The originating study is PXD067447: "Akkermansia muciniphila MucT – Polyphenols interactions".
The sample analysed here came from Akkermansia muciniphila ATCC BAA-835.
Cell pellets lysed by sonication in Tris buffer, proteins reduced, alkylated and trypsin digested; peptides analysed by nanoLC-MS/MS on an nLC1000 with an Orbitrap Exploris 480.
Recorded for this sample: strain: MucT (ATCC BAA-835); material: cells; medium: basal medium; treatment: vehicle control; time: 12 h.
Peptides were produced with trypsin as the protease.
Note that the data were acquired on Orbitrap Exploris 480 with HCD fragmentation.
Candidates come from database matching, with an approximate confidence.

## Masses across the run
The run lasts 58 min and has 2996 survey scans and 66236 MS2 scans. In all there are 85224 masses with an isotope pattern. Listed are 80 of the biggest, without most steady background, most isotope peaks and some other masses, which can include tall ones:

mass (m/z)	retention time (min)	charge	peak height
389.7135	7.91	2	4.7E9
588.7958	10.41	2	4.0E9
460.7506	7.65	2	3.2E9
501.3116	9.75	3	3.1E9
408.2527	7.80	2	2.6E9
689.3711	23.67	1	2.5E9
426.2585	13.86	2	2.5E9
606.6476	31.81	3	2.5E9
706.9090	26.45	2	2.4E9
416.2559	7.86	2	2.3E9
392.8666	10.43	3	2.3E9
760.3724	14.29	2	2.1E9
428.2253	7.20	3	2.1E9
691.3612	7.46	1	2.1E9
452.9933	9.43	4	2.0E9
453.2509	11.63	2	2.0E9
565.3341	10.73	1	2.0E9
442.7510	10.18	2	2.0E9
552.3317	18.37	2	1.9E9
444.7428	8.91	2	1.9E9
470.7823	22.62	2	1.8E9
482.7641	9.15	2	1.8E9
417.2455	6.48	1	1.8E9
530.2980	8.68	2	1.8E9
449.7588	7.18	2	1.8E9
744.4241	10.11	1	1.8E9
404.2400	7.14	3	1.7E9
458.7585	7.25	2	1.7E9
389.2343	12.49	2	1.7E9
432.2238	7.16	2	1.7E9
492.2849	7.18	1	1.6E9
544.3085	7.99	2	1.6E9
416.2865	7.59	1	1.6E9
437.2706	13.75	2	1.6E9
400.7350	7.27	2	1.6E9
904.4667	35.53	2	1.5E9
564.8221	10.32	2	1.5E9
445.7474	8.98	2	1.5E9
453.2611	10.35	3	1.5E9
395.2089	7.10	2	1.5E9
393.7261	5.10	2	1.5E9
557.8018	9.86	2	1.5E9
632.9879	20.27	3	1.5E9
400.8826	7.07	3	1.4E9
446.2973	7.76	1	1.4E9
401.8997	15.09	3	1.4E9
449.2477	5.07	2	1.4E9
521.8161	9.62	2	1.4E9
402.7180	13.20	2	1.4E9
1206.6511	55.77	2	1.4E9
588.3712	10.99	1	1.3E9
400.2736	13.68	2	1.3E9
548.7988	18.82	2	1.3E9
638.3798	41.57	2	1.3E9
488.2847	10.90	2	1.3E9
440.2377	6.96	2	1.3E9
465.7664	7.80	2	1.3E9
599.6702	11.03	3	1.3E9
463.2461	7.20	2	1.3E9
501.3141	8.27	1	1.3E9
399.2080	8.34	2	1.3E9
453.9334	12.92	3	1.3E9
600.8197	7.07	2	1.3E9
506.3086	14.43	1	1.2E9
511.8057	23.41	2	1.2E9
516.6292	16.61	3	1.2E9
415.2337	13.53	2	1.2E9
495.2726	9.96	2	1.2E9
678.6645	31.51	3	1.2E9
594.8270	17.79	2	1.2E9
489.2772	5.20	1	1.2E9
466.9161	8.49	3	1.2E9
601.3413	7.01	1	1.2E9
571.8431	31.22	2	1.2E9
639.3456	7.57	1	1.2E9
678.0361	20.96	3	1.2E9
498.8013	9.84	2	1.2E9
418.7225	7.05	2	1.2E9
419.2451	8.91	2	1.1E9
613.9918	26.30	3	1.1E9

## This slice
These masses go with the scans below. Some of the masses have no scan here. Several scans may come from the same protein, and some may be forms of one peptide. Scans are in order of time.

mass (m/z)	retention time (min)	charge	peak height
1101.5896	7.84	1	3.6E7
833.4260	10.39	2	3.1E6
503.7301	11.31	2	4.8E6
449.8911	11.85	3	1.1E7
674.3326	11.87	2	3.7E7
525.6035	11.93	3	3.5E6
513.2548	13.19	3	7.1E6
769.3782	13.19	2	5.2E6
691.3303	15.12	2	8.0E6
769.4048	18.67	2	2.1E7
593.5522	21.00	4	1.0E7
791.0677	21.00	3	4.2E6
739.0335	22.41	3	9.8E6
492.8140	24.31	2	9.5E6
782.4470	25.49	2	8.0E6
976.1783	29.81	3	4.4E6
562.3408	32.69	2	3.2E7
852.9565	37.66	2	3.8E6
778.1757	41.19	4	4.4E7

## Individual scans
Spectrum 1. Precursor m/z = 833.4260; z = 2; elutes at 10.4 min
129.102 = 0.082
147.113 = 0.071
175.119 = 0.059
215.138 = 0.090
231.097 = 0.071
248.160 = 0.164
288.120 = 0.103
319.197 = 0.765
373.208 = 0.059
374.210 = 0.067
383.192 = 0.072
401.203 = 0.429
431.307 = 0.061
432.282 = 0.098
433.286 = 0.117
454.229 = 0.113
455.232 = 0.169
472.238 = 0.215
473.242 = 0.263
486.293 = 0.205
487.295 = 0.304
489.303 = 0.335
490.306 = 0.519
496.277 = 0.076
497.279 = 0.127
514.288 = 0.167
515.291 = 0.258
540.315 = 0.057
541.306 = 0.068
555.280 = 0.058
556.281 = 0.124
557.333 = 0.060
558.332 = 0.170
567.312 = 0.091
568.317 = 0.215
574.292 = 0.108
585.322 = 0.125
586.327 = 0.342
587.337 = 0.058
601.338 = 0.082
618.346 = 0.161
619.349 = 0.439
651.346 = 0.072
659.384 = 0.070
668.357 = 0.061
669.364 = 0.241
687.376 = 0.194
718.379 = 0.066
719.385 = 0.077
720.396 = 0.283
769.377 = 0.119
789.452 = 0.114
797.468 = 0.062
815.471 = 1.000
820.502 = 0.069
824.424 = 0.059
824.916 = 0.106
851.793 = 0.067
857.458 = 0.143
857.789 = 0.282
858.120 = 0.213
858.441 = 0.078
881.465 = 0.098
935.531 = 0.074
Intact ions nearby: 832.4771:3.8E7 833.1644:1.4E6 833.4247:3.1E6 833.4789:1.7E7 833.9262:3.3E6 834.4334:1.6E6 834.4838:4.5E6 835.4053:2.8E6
Fragment annotation: 129.102 is y1-18, 147.113 is y1, 231.097 is b2, 431.307 is y3, 587.337 is y9-18^2, 718.379 is y11^2, 820.502 is y6, 824.424 is prec-18^2, 824.916 is prec-17^2, 935.531 is y7
Proposed sequence: TEEDQKDFLEKRK [90%]

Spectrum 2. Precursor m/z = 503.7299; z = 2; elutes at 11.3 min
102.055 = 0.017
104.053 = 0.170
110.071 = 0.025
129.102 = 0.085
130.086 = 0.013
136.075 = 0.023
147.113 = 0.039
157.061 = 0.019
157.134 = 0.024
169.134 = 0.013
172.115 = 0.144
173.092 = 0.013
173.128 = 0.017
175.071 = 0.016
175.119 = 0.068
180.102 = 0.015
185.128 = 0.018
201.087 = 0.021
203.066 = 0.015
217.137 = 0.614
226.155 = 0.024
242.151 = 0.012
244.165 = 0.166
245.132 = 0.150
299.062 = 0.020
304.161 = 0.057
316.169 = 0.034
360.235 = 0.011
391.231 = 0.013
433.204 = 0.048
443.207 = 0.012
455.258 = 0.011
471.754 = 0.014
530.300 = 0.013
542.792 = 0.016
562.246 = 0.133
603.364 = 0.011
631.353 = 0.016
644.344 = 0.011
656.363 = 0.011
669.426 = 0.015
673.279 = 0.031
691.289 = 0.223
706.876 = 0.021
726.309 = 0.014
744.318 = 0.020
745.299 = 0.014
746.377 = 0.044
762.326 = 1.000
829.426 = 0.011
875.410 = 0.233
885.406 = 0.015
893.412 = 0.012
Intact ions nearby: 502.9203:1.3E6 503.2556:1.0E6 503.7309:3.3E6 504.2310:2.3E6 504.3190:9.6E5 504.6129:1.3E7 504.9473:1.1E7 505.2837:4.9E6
Fragment annotation: 102.055 is imm(E), 104.053 is imm(M), 157.134 is LA-28 internal, 173.092 is AE-28 internal, 175.119 is y1, 185.128 is LA internal, 201.087 is AE internal, 217.137 is a2, 245.132 is b2, 304.161 is y2, 316.169 is b3, 433.204 is y3, 562.246 is y4, 673.279 is y5-18, 691.289 is y5, 744.318 is y6-18, 745.299 is y6-17, 762.326 is y6, 875.410 is y7
Proposed sequence: MLAEEEER [99%]

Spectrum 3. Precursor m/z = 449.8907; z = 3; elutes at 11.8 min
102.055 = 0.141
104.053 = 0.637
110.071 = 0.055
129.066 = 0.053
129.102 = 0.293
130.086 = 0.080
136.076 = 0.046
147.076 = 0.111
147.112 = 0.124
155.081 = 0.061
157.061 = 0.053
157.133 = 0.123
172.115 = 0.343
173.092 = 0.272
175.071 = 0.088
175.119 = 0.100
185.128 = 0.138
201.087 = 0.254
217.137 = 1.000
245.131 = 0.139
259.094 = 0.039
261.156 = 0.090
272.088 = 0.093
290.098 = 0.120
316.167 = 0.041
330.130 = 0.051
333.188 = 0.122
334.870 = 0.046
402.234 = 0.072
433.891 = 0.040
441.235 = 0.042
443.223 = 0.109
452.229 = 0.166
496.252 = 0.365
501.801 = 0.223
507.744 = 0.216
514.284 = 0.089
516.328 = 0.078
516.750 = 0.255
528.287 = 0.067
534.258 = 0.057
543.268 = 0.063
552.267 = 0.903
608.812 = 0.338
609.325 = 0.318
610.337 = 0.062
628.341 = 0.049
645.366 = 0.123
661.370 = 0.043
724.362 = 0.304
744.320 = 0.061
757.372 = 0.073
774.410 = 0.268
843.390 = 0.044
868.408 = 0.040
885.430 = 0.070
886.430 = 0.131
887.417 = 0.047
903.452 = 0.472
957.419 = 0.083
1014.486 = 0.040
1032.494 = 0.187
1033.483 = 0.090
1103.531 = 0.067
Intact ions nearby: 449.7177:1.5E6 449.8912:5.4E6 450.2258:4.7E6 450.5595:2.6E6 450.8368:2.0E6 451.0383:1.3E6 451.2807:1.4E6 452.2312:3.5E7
Compared with scan 2, the neutral mass is about 341.21 Da heavier. The peaks in common include that scan's b2 and b3. Moved by the same mass: scan 2's y1 to 516.328 (y4 here), y2 to 645.366 (y5 here), y3 to 774.410 (y6 here), y4 to 903.452 (y7 here), y5 to 1032.494 (y8 here).
Fragment annotation: 102.055 is imm(E), 104.053 is imm(M), 129.102 is y1-18, 130.086 is y1-17, 147.112 is y1, 157.133 is LA-28 internal, 173.092 is AE-28 internal, 185.128 is LA internal, 201.087 is AE internal, 217.137 is a2, 245.131 is b2, 259.094 is EE internal, 261.156 is y2, 316.167 is b3, 330.130 is AEE internal, 443.223 is y7-18^2, 452.229 is y7^2, 507.744 is y8-18^2, 516.328 is y4, 516.750 is y8^2, 543.268 is y9-18^2, 552.267 is y9^2, 608.812 is y10^2, 628.341 is y5-17, 645.366 is y5, 774.410 is y6, 886.430 is y7-17, 903.452 is y7, 1014.486 is y8-18, 1032.494 is y8, 1103.531 is y9
Proposed sequence: MLAEEEERVNK [99%]
Probable co-eluting peptide: SSDLYTGR (2+, m/z 449.72): 175.071 is b2, 175.119 is y1, 290.098 is b3, 333.188 is y3, 496.252 is y4, 724.362 is y6

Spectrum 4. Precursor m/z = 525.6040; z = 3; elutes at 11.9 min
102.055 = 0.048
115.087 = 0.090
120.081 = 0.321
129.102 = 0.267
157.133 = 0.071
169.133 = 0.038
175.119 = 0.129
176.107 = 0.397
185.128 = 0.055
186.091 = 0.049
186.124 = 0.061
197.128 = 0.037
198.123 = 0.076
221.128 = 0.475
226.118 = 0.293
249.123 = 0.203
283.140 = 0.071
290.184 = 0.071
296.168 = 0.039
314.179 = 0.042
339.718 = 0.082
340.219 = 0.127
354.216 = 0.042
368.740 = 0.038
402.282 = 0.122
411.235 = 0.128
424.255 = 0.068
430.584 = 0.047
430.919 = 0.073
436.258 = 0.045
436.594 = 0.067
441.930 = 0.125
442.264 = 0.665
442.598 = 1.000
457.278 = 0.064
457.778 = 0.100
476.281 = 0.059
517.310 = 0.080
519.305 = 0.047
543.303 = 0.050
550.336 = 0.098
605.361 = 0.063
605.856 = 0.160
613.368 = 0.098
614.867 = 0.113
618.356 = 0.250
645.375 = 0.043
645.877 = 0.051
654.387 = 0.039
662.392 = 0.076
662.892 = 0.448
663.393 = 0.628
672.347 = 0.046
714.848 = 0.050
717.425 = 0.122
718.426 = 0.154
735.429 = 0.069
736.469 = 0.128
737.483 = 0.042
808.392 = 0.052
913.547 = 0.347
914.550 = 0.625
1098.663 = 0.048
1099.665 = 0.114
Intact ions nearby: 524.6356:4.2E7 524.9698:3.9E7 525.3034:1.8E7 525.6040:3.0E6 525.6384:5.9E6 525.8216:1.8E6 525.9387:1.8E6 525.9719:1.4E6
Fragment annotation: 102.055 is imm(E), 129.102 is y1-18, 314.179 is y5-18^2, 543.303 is b5, 645.375 is y5, 672.347 is b6, 714.848 is b12^2
Proposed sequence: ARMLAEEEERVNK [90%]
Probable co-eluting peptide: FTPQGKPVVTDVKR (3+, m/z 524.64): 175.119 is y1, 249.123 is b2, 402.282 is y3, 517.310 is y4, 618.356 is y5, 717.425 is y6, 913.547 is y8, 1098.663 is y10

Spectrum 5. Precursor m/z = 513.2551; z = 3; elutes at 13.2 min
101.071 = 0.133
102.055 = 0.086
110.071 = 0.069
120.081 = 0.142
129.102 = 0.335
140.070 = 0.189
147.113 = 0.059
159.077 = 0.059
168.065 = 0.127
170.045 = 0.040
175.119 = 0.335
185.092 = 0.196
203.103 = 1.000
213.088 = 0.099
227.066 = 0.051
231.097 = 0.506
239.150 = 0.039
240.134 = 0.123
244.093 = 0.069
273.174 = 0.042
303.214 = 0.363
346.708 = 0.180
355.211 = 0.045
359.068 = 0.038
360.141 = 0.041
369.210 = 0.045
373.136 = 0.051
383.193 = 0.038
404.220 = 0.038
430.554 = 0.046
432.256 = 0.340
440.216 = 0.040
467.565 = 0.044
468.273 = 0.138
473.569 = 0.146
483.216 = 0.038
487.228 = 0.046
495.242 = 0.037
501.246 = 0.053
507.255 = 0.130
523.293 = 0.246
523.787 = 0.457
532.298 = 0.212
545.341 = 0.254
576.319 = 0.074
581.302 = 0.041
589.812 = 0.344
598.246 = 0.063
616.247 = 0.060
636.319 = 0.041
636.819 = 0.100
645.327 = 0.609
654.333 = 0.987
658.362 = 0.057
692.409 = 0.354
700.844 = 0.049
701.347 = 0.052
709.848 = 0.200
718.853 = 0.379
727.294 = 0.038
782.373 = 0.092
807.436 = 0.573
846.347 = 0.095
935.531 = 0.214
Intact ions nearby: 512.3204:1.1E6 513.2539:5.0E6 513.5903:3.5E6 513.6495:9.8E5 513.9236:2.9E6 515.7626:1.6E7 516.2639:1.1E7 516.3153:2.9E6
Against scan 1, this peptide measures about 128.09 Da lighter. Shared peaks include scan 1's b2. Shifted by that mass, divided by the ion's charge: that scan's y3 to 303.214 (y2 here), y6 to 692.409 (y5 here), y7 to 807.436 (y6 here), y11^2 to 654.333 (y10^2 here).
Fragment annotation: 101.071 is imm(Q), 102.055 is imm(E), 120.081 is imm(F), 175.119 is y1, 203.103 is a2, 213.088 is b2-18, 231.097 is b2, 244.093 is DQ internal, 273.174 is y4^2, 303.214 is y2, 346.708 is y5^2, 360.141 is b3, 373.136 is EDQ internal, 404.220 is y6^2, 432.256 is y3, 468.273 is y7^2, 507.255 is prec-18^3, 523.293 is y8-18^2, 523.787 is y8-17^2, 532.298 is y8^2, 545.341 is y4, 581.302 is y9-17^2, 589.812 is y9^2, 645.327 is y10-18^2, 654.333 is y10^2, 692.409 is y5, 709.848 is y11-18^2, 718.853 is y11^2, 807.436 is y6, 846.347 is b7, 935.531 is y7
Proposed sequence: TEEDQKDFLEKR [99%]

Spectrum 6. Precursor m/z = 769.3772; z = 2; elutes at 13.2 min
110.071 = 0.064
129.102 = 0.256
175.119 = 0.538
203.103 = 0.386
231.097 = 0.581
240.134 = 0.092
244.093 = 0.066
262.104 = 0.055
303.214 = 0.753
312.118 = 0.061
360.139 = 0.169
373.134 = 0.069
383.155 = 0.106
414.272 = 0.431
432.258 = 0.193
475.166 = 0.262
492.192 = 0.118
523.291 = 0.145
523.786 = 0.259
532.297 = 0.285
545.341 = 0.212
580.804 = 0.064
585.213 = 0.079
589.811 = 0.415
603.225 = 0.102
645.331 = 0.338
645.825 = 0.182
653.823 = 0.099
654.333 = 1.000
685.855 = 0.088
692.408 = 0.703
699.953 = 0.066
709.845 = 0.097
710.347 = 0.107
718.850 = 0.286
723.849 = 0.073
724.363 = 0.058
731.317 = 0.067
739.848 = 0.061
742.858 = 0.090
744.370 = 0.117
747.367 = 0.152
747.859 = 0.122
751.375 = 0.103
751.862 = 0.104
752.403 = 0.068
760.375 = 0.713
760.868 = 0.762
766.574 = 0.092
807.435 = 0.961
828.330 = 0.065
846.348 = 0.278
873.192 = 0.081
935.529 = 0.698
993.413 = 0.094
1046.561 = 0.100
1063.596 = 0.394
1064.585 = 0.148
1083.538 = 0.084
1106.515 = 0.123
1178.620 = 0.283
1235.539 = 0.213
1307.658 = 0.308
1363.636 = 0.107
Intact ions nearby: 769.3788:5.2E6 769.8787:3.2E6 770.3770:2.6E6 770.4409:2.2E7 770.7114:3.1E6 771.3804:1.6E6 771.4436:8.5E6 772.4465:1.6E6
The same neutral mass as scan 5, at another charge and at about the same time. Recurring here: that scan's y4, y5, y6, y7, y8^2, y9^2, y10^2 and y11^2.
Fragment annotation: 175.119 is y1, 203.103 is a2, 231.097 is b2, 244.093 is DQ internal, 303.214 is y2, 360.139 is b3, 373.134 is EDQ internal, 432.258 is y3, 475.166 is b4, 523.291 is y8-18^2, 523.786 is y8-17^2, 532.297 is y8^2, 545.341 is y4, 580.804 is y9-18^2, 585.213 is b5-18, 589.811 is y9^2, 603.225 is b5, 645.331 is y10-18^2, 645.825 is y10-17^2, 654.333 is y10^2, 692.408 is y5, 709.845 is y11-18^2, 710.347 is y11-17^2, 718.850 is y11^2, 731.317 is b6, 760.375 is prec-18^2, 760.868 is prec-17^2, 807.435 is y6, 828.330 is b7-18, 846.348 is b7, 935.529 is y7, 993.413 is b8, 1046.561 is y8-17, 1063.596 is y8, 1178.620 is y9, 1235.539 is b10, 1307.658 is y10, 1363.636 is b11
Proposed sequence: TEEDQKDFLEKR [99%]

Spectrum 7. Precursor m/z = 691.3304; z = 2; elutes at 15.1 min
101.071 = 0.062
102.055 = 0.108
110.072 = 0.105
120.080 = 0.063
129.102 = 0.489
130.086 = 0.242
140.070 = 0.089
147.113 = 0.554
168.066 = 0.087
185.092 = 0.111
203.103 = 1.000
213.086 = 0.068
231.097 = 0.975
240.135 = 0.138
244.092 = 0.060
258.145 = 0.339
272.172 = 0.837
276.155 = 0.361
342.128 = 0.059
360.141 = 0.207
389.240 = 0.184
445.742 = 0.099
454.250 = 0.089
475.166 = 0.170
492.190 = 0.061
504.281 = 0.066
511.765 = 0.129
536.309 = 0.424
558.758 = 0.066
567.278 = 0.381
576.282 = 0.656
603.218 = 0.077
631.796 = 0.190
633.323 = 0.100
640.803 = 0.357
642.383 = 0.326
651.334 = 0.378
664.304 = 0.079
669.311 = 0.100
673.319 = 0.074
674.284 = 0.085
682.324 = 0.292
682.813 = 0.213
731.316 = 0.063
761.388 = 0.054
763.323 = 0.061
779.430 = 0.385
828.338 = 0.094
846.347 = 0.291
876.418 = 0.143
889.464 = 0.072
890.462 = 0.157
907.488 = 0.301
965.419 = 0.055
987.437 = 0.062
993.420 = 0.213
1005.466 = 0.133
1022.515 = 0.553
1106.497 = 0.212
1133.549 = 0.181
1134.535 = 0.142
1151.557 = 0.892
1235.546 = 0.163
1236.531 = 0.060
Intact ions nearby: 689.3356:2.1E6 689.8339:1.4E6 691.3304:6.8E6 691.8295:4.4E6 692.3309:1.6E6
Against scan 6, this peptide measures about 156.09 Da lighter. Recurring here: that scan's b2, b3, b4, b6, b7, b8 and b10. Moved by the same mass: that scan's y4 to 389.240 (y3 here), y5 to 536.309 (y4 here), y6 to 651.334 (y5 here), y7 to 779.430 (y6 here), y8 to 907.488 (y7 here).
Fragment annotation: 101.071 is imm(Q), 102.055 is imm(E), 120.080 is imm(F), 129.102 is y1-18, 130.086 is y1-17, 147.113 is y1, 203.103 is a2, 213.086 is b2-18, 231.097 is b2, 244.092 is DQ internal, 258.145 is y2-18, 276.155 is y2, 342.128 is b3-18, 360.141 is b3, 389.240 is y3, 454.250 is y7^2, 475.166 is b4, 504.281 is KDFL internal, 511.765 is y8^2, 536.309 is y4, 567.278 is y9-18^2, 576.282 is y9^2, 631.796 is y10-18^2, 633.323 is y5-18, 640.803 is y10^2, 651.334 is y5, 682.324 is prec-18^2, 682.813 is prec-17^2, 731.316 is b6, 779.430 is y6, 828.338 is b7-18, 846.347 is b7, 890.462 is y7-17, 907.488 is y7, 965.419 is a8, 993.420 is b8, 1022.515 is y8, 1106.497 is b9, 1133.549 is y9-18, 1134.535 is y9-17, 1151.557 is y9, 1235.546 is b10
Proposed sequence: TEEDQKDFLEK [99%]

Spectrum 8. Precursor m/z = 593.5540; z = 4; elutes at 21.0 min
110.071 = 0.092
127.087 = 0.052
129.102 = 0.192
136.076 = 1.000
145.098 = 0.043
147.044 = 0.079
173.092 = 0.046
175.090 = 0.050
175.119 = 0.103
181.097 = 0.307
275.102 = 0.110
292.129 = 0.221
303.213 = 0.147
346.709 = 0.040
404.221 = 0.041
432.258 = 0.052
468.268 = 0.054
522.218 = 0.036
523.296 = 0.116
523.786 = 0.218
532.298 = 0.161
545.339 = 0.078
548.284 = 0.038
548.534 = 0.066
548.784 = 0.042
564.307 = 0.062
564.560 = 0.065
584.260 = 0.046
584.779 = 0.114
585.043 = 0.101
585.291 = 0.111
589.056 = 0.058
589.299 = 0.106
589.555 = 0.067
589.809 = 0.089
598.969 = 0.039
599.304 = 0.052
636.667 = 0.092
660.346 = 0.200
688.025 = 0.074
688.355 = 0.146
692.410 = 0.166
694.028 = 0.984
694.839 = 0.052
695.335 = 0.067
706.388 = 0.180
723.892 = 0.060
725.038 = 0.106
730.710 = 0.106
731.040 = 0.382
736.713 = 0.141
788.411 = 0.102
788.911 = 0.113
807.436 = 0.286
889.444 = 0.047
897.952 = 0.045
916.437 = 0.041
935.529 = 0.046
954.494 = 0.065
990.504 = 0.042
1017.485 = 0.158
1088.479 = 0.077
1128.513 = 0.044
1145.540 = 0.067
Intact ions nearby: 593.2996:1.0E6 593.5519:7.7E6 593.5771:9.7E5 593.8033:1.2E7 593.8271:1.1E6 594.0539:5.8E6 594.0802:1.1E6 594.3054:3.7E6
Relative to scan 5, this peptide measures about 833.44 Da heavier. Recurring here: that scan's y5, y5^2, y6, y6^2, y7, y7^2, y8^2 and y9^2.
Fragment annotation: 136.076 is imm(Y), 145.098 is TA-28 internal, 173.092 is TA internal, 175.119 is y1, 275.102 is b2-17, 292.129 is b2, 303.213 is y2, 346.709 is y5^2, 404.221 is y6^2, 432.258 is y3, 468.268 is y7^2, 523.296 is y8-18^2, 523.786 is y8-17^2, 532.298 is y8^2, 545.339 is y4, 589.056 is prec-18^4, 589.299 is prec-17^4, 589.555 is prec-17^4 isotope, 589.809 is y9^2, 598.969 is y14^3, 599.304 is y14^3 isotope, 636.667 is y15^3, 660.346 is y16^3, 692.410 is y5, 694.028 is y17^3, 736.713 is y18^3, 807.436 is y6, 889.444 is y14-17^2, 897.952 is y14^2, 935.529 is y7, 954.494 is y15^2
Proposed sequence: YQTALTRTEEDQKDFLEKR [99%]

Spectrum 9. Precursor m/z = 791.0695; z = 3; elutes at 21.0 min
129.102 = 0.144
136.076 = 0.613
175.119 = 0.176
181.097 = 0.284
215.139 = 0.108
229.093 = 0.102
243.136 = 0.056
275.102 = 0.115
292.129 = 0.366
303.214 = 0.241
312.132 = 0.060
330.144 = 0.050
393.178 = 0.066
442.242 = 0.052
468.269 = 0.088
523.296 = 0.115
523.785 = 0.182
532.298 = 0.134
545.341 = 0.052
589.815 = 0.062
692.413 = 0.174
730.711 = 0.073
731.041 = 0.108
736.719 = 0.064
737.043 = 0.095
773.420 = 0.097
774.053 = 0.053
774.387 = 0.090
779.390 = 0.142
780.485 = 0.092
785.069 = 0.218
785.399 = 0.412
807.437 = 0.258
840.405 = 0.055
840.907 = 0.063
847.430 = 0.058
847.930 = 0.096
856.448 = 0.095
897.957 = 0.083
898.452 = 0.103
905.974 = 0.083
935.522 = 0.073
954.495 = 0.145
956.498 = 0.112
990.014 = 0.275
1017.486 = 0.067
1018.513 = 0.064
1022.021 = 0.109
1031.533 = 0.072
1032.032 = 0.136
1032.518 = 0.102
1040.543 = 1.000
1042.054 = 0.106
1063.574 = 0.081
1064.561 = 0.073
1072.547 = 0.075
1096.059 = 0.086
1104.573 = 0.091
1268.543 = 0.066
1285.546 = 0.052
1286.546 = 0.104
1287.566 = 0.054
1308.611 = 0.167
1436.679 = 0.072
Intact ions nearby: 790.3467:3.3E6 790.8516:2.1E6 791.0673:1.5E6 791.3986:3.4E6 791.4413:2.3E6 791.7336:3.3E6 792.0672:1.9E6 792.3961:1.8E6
Same neutral mass as scan 8, in a different charge state and at about the same time. Recurring here: scan 8's y6, y7, y7^2, y8^2, y9^2, y14^2, y15^2 and y18^3.
Fragment annotation: 136.076 is imm(Y), 175.119 is y1, 215.139 is LT internal, 243.136 is LE internal, 275.102 is b2-17, 292.129 is b2, 303.214 is y2, 393.178 is b3, 468.269 is y7^2, 523.296 is y8-18^2, 523.785 is y8-17^2, 532.298 is y8^2, 545.341 is y4, 589.815 is y9^2, 692.413 is y5, 736.719 is y18^3, 785.069 is prec-18^3, 785.399 is prec-17^3, 807.437 is y6, 840.405 is b14^2, 840.907 is b14^2 isotope, 847.430 is y13^2, 847.930 is y13^2 isotope, 897.957 is y14^2, 898.452 is y14^2 isotope, 935.522 is y7, 954.495 is y15^2, 990.014 is y16^2, 1031.533 is y17-18^2, 1032.032 is y17-17^2, 1040.543 is y17^2, 1063.574 is y8, 1096.059 is y18-17^2, 1104.573 is y18^2, 1308.611 is b11, 1436.679 is b12
Proposed sequence: YQTALTRTEEDQKDFLEKR [99%]

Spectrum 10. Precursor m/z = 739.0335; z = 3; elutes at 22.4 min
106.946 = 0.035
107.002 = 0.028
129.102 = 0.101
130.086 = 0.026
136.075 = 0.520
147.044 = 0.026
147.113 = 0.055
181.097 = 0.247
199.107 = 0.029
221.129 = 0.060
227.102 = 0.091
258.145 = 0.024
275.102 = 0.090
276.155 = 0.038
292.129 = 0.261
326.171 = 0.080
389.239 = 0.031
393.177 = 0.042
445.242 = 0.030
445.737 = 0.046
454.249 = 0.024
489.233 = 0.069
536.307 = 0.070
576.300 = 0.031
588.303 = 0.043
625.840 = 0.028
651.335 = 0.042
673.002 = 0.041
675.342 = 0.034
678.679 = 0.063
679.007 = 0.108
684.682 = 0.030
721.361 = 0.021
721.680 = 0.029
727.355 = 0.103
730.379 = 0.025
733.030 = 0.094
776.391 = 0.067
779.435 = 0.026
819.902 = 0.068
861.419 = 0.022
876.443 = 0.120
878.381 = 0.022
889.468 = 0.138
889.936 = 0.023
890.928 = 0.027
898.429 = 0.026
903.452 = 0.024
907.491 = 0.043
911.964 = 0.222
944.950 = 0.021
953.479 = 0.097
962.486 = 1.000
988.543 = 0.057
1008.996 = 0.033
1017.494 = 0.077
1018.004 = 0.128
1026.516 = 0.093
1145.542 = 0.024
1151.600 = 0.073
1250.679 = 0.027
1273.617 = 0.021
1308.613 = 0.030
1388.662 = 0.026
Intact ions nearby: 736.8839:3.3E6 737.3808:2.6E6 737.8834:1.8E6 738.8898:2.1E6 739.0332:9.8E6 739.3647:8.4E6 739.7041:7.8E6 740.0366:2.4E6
Relative to scan 9, the neutral mass is about 156.11 Da lighter. Shared peaks include scan 9's b2, b3 and b11. Shifted by that mass, divided by the ion's charge: scan 9's y4 to 389.239 (y3 here), y5 to 536.307 (y4 here), y6 to 651.335 (y5 here), y8^2 to 454.249 (y7^2 here), y14^2 to 819.902 (y13^2 here).
Fragment annotation: 129.102 is y1-18, 130.086 is y1-17, 136.075 is imm(Y), 147.113 is y1, 258.145 is y2-18, 275.102 is b2-17, 276.155 is y2, 292.129 is b2, 326.171 is y5^2, 389.239 is y3, 393.177 is b3, 445.242 is y7-18^2, 445.737 is y7-17^2, 454.249 is y7^2, 536.307 is y4, 651.335 is y5, 684.682 is y17^3, 733.030 is prec-18^3, 779.435 is y6, 819.902 is y13^2, 876.443 is y14^2, 903.452 is y15-17^2, 907.491 is y7, 911.964 is y15^2, 953.479 is y16-18^2, 962.486 is y16^2, 1018.004 is y17-17^2, 1026.516 is y17^2, 1308.613 is b11
Proposed sequence: YQTALTRTEEDQKDFLEK [99%]

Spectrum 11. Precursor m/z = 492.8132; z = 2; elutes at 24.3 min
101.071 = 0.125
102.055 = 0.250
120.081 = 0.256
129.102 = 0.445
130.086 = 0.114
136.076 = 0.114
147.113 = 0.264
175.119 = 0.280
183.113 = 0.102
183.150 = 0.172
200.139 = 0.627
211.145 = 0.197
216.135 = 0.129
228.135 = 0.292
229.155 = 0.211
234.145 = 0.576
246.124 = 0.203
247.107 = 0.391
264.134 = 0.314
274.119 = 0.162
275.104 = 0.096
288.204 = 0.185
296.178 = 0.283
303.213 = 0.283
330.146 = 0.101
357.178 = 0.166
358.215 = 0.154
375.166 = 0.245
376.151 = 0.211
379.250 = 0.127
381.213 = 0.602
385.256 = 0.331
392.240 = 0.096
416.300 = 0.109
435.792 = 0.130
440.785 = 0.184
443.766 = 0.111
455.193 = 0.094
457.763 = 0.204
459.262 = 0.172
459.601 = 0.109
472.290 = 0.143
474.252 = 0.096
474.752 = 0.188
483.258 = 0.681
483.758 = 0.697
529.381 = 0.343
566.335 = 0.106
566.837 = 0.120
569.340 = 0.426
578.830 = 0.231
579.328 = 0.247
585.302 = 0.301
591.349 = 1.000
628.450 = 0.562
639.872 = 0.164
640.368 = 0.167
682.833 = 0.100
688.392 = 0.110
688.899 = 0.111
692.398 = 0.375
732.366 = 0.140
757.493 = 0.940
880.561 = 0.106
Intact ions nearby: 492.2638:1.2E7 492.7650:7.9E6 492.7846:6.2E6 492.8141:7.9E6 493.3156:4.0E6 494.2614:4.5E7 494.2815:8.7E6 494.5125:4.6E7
Fragment annotation: 102.055 is imm(E), 175.119 is y1, 200.139 is a2, 228.135 is b2, 288.204 is y2, 357.178 is b3, 379.250 is y6^2, 416.300 is y3, 435.792 is y7^2, 529.381 is y4, 628.450 is y5, 757.493 is y6
Proposed sequence: NLEVLKLR [99%]

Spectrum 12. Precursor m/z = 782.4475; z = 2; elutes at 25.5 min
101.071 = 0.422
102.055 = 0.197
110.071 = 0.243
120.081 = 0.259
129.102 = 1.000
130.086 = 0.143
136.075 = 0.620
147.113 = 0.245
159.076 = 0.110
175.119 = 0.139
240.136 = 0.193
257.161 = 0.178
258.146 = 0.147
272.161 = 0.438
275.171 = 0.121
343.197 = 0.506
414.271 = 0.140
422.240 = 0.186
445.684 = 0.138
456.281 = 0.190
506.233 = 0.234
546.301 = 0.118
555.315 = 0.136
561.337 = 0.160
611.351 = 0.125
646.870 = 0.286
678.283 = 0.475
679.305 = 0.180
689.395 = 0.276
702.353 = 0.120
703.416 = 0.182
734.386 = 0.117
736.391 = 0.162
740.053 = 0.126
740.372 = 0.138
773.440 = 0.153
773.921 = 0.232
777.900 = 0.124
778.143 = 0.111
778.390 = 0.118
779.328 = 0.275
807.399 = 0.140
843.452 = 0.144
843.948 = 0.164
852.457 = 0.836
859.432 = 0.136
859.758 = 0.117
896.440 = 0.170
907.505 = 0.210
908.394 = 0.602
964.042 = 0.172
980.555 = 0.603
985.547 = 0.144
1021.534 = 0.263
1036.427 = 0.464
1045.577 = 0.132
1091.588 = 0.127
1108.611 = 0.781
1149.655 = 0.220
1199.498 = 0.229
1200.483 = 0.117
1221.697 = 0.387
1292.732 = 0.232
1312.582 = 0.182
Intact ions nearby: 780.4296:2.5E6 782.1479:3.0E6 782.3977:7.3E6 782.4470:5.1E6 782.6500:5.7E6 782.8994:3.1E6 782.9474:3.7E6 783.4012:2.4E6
Fragment annotation: 101.071 is imm(Q), 136.075 is imm(Y), 159.076 is b2, 175.119 is y1, 257.161 is QK internal, 272.161 is b3, 343.197 is b4, 456.281 is b5, 546.301 is y9-17^2, 561.337 is y5, 611.351 is y10^2, 646.870 is y11^2, 689.395 is y6, 703.416 is y12^2, 773.440 is prec-18^2, 852.457 is y7, 980.555 is y8, 985.547 is b9-18, 1091.588 is y9-17, 1108.611 is y9, 1221.697 is y10, 1292.732 is y11
Proposed sequence: SALALQKYQTALTR [99%]
Probable co-eluting peptide: SRFDGDTEQYLKTLHGQKLTQEQFQK (4+, m/z 782.15): 147.113 is y1, 275.171 is y2, 422.240 is y3, 506.233 is b4, 678.283 is b6, 779.328 is b7, 807.399 is y6, 1021.534 is y8, 1036.427 is b9, 1199.498 is b10, 1312.582 is b11

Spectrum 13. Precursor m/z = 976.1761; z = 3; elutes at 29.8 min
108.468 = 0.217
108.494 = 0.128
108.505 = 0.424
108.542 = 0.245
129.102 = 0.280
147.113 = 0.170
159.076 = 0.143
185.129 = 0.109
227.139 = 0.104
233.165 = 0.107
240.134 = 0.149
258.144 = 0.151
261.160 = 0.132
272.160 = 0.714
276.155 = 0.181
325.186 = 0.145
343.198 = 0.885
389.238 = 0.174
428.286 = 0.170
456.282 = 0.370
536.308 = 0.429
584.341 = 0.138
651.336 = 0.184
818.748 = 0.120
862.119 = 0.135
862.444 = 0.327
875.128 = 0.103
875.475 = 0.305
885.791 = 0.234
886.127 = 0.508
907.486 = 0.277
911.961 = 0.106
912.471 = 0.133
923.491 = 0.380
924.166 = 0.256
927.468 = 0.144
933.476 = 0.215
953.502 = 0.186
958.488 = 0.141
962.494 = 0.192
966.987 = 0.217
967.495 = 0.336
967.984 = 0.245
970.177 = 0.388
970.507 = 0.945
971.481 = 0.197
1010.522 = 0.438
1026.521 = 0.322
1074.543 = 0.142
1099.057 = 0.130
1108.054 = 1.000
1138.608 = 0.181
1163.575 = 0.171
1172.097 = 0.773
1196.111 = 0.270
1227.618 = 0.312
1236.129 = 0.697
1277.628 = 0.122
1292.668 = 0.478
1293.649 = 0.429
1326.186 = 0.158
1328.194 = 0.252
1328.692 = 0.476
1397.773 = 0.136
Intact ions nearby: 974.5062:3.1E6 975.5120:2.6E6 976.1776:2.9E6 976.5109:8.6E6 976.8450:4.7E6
Compared with scan 10, this peptide measures about 711.43 Da heavier. The peaks in common include that scan's y2, y3, y4, y5, y7, y15^2, y16^2 and y17^2.
Fragment annotation: 129.102 is y1-18, 147.113 is y1, 159.076 is b2, 185.129 is AL internal, 233.165 is FL-28 internal, 258.144 is y2-18, 261.160 is FL internal, 272.160 is b3, 276.155 is y2, 325.186 is b4-18, 343.198 is b4, 389.238 is y3, 428.286 is a5, 456.282 is b5, 536.308 is y4, 584.341 is b6, 651.336 is y5, 885.791 is y22^3, 886.127 is y22^3 isotope, 907.486 is y7, 911.961 is y15^2, 912.471 is y15^2 isotope, 923.491 is y23^3, 962.494 is y16^2, 970.177 is prec-18^3, 970.507 is prec-17^3, 1010.522 is b18^2, 1026.521 is y17^2, 1074.543 is b19^2, 1108.054 is y18^2, 1138.608 is b20^2, 1163.575 is y19-17^2, 1172.097 is y19^2, 1196.111 is b21^2, 1227.618 is y20-17^2, 1236.129 is y20^2, 1292.668 is y21^2, 1326.186 is b23^2, 1328.194 is y22^2, 1328.692 is y22^2 isotope
Proposed sequence: SALALQKYQTALTRTEEDQKDFLEK [99%]

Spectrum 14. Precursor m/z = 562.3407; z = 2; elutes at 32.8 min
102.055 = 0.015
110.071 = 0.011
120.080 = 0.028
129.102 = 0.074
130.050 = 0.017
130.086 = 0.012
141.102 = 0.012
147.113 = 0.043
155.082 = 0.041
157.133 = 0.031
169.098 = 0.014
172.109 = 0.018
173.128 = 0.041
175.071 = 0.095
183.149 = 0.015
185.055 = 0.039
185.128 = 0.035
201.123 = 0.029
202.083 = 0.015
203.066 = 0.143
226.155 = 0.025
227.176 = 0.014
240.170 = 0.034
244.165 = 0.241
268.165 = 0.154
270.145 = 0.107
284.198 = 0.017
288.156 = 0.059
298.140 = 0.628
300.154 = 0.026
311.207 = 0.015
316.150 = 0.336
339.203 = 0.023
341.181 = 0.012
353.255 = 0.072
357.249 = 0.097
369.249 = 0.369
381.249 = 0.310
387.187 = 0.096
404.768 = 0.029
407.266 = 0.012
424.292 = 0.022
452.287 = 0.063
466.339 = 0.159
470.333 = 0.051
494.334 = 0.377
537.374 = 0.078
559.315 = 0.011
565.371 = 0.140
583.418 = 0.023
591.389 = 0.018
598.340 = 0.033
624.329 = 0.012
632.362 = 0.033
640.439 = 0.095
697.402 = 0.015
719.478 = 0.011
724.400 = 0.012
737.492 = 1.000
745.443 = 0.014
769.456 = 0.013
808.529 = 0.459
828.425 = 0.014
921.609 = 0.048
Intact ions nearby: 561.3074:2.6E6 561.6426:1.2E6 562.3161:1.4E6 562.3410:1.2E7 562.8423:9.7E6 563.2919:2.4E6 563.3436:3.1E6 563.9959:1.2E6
Fragment annotation: 129.102 is y1-18, 130.086 is y1-17, 141.102 is AP-28 internal, 147.113 is y1, 155.082 is PG internal, 157.133 is IA-28 internal, 169.098 is AP internal, 173.128 is SI-28 internal, 175.071 is a2, 185.055 is b2-18, 185.128 is IA internal, 201.123 is SI internal, 203.066 is b2, 226.155 is y2-18, 227.176 is IL internal, 244.165 is y2, 268.165 is PGI internal, 284.198 is GIL internal, 288.156 is a3, 298.140 is b3-18, 316.150 is b3, 339.203 is IAPG internal, 357.249 is y3, 369.249 is y7^2, 381.249 is PGIL internal, 387.187 is b4, 404.768 is y8^2, 470.333 is y4, 494.334 is PGILL internal, 583.418 is y5, 591.389 is PGILLP internal, 640.439 is y6, 737.492 is y7, 808.529 is y8, 921.609 is y9
Proposed sequence: DSIAPGILLPK [99%]

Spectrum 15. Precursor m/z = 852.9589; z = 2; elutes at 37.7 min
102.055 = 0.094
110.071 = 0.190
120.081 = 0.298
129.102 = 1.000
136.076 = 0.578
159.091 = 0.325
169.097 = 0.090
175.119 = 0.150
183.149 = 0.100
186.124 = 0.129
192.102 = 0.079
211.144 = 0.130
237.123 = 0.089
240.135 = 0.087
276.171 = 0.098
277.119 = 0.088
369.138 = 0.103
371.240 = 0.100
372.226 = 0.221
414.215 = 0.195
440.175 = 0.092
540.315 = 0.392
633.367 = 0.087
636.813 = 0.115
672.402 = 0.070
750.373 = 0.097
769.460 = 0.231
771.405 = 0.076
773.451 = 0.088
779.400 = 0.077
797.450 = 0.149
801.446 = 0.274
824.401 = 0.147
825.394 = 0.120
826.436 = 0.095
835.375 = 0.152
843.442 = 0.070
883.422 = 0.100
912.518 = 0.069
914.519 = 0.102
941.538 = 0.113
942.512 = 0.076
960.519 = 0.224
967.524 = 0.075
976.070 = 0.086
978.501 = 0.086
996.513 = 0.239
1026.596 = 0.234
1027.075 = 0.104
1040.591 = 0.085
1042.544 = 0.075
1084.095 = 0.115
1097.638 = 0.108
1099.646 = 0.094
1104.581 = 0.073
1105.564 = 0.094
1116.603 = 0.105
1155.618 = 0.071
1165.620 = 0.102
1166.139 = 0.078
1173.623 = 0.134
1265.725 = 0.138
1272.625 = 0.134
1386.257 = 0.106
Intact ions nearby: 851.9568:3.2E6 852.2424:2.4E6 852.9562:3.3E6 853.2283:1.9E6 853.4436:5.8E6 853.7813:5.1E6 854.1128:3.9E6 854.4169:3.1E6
Fragment annotation: 102.055 is imm(E), 120.081 is imm(F), 169.097 is b2-17, 175.119 is y1, 186.124 is b2, 672.402 is y5, 771.405 is b8
Proposed sequence: KGESVAQADFRILDR [40%]
Probable co-eluting peptide: EGDLRSPAGIFELGGVYGTVPAPQK (3+, m/z 853.44): 372.226 is y3, 540.315 is y5, 797.450 is y8, 883.422 is b9, 960.519 is y9, 996.513 is b10, 1116.603 is y11, 1173.623 is y12, 1272.625 is b12

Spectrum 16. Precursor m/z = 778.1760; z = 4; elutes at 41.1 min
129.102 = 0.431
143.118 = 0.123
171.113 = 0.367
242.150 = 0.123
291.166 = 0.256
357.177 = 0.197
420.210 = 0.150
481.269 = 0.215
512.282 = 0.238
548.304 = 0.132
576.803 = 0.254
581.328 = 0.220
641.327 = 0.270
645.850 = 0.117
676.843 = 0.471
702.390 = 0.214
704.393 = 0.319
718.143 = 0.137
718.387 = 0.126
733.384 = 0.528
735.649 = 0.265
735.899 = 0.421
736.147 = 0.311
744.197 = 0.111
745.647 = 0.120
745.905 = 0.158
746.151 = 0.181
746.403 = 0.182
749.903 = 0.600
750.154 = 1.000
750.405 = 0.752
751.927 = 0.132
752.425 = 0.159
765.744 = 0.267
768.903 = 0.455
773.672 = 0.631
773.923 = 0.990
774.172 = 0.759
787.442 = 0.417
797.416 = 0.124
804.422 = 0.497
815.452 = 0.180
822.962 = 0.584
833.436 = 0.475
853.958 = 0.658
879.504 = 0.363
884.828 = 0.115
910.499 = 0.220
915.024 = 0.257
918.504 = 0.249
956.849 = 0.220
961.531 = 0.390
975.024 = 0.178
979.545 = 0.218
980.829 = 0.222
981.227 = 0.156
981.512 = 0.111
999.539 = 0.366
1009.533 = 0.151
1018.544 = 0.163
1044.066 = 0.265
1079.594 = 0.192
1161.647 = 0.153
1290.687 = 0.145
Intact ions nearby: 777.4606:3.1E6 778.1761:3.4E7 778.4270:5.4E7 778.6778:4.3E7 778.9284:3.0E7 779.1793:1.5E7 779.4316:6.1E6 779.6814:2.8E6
Fragment annotation: -
Proposed sequence: none found

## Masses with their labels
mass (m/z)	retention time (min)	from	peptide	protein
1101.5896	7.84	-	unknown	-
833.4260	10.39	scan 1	TEEDQKDFLEKRK	HlyD family efflux transporter periplasmic adaptor subunit (B2UPZ6)
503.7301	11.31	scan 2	MLAEEEER	HlyD family efflux transporter periplasmic adaptor subunit (B2UPZ6)
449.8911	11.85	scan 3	MLAEEEERVNK	HlyD family efflux transporter periplasmic adaptor subunit (B2UPZ6)
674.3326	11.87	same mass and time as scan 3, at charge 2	MLAEEEERVNK	HlyD family efflux transporter periplasmic adaptor subunit (B2UPZ6)
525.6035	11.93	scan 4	ARMLAEEEERVNK	HlyD family efflux transporter periplasmic adaptor subunit (B2UPZ6)
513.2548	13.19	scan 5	TEEDQKDFLEKR	HlyD family efflux transporter periplasmic adaptor subunit (B2UPZ6)
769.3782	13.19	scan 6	TEEDQKDFLEKR	HlyD family efflux transporter periplasmic adaptor subunit (B2UPZ6)
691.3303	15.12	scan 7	TEEDQKDFLEK	HlyD family efflux transporter periplasmic adaptor subunit (B2UPZ6)
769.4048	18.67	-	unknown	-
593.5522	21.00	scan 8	YQTALTRTEEDQKDFLEKR	HlyD family efflux transporter periplasmic adaptor subunit (B2UPZ6)
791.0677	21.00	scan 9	YQTALTRTEEDQKDFLEKR	HlyD family efflux transporter periplasmic adaptor subunit (B2UPZ6)
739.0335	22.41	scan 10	YQTALTRTEEDQKDFLEK	HlyD family efflux transporter periplasmic adaptor subunit (B2UPZ6)
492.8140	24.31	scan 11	NLEVLKLR	HlyD family efflux transporter periplasmic adaptor subunit (B2UPZ6)
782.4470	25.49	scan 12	SALALQKYQTALTR	HlyD family efflux transporter periplasmic adaptor subunit (B2UPZ6)
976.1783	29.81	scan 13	SALALQKYQTALTRTEEDQKDFLEK	HlyD family efflux transporter periplasmic adaptor subunit (B2UPZ6)
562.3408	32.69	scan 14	DSIAPGILLPK	HlyD family efflux transporter periplasmic adaptor subunit (B2UPZ6)
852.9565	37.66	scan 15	KGESVAQADFRILDR (only a guess)	a variant or close relative of HlyD family efflux transporter periplasmic adaptor subunit (B2UPZ6), if the peptide is right
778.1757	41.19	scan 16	unknown	-

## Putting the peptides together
- Scans 1, 2, 3, 4, 5, 6, 7, 8, 9, 10, 11, 12, 13 and 14: 12 peptides of HlyD family efflux transporter periplasmic adaptor subunit (Amuc_0694, B2UPZ6). These scans cover residues 24-34, 91-98 and 108-147 of its 394 residues. Scan 15 may belong here too.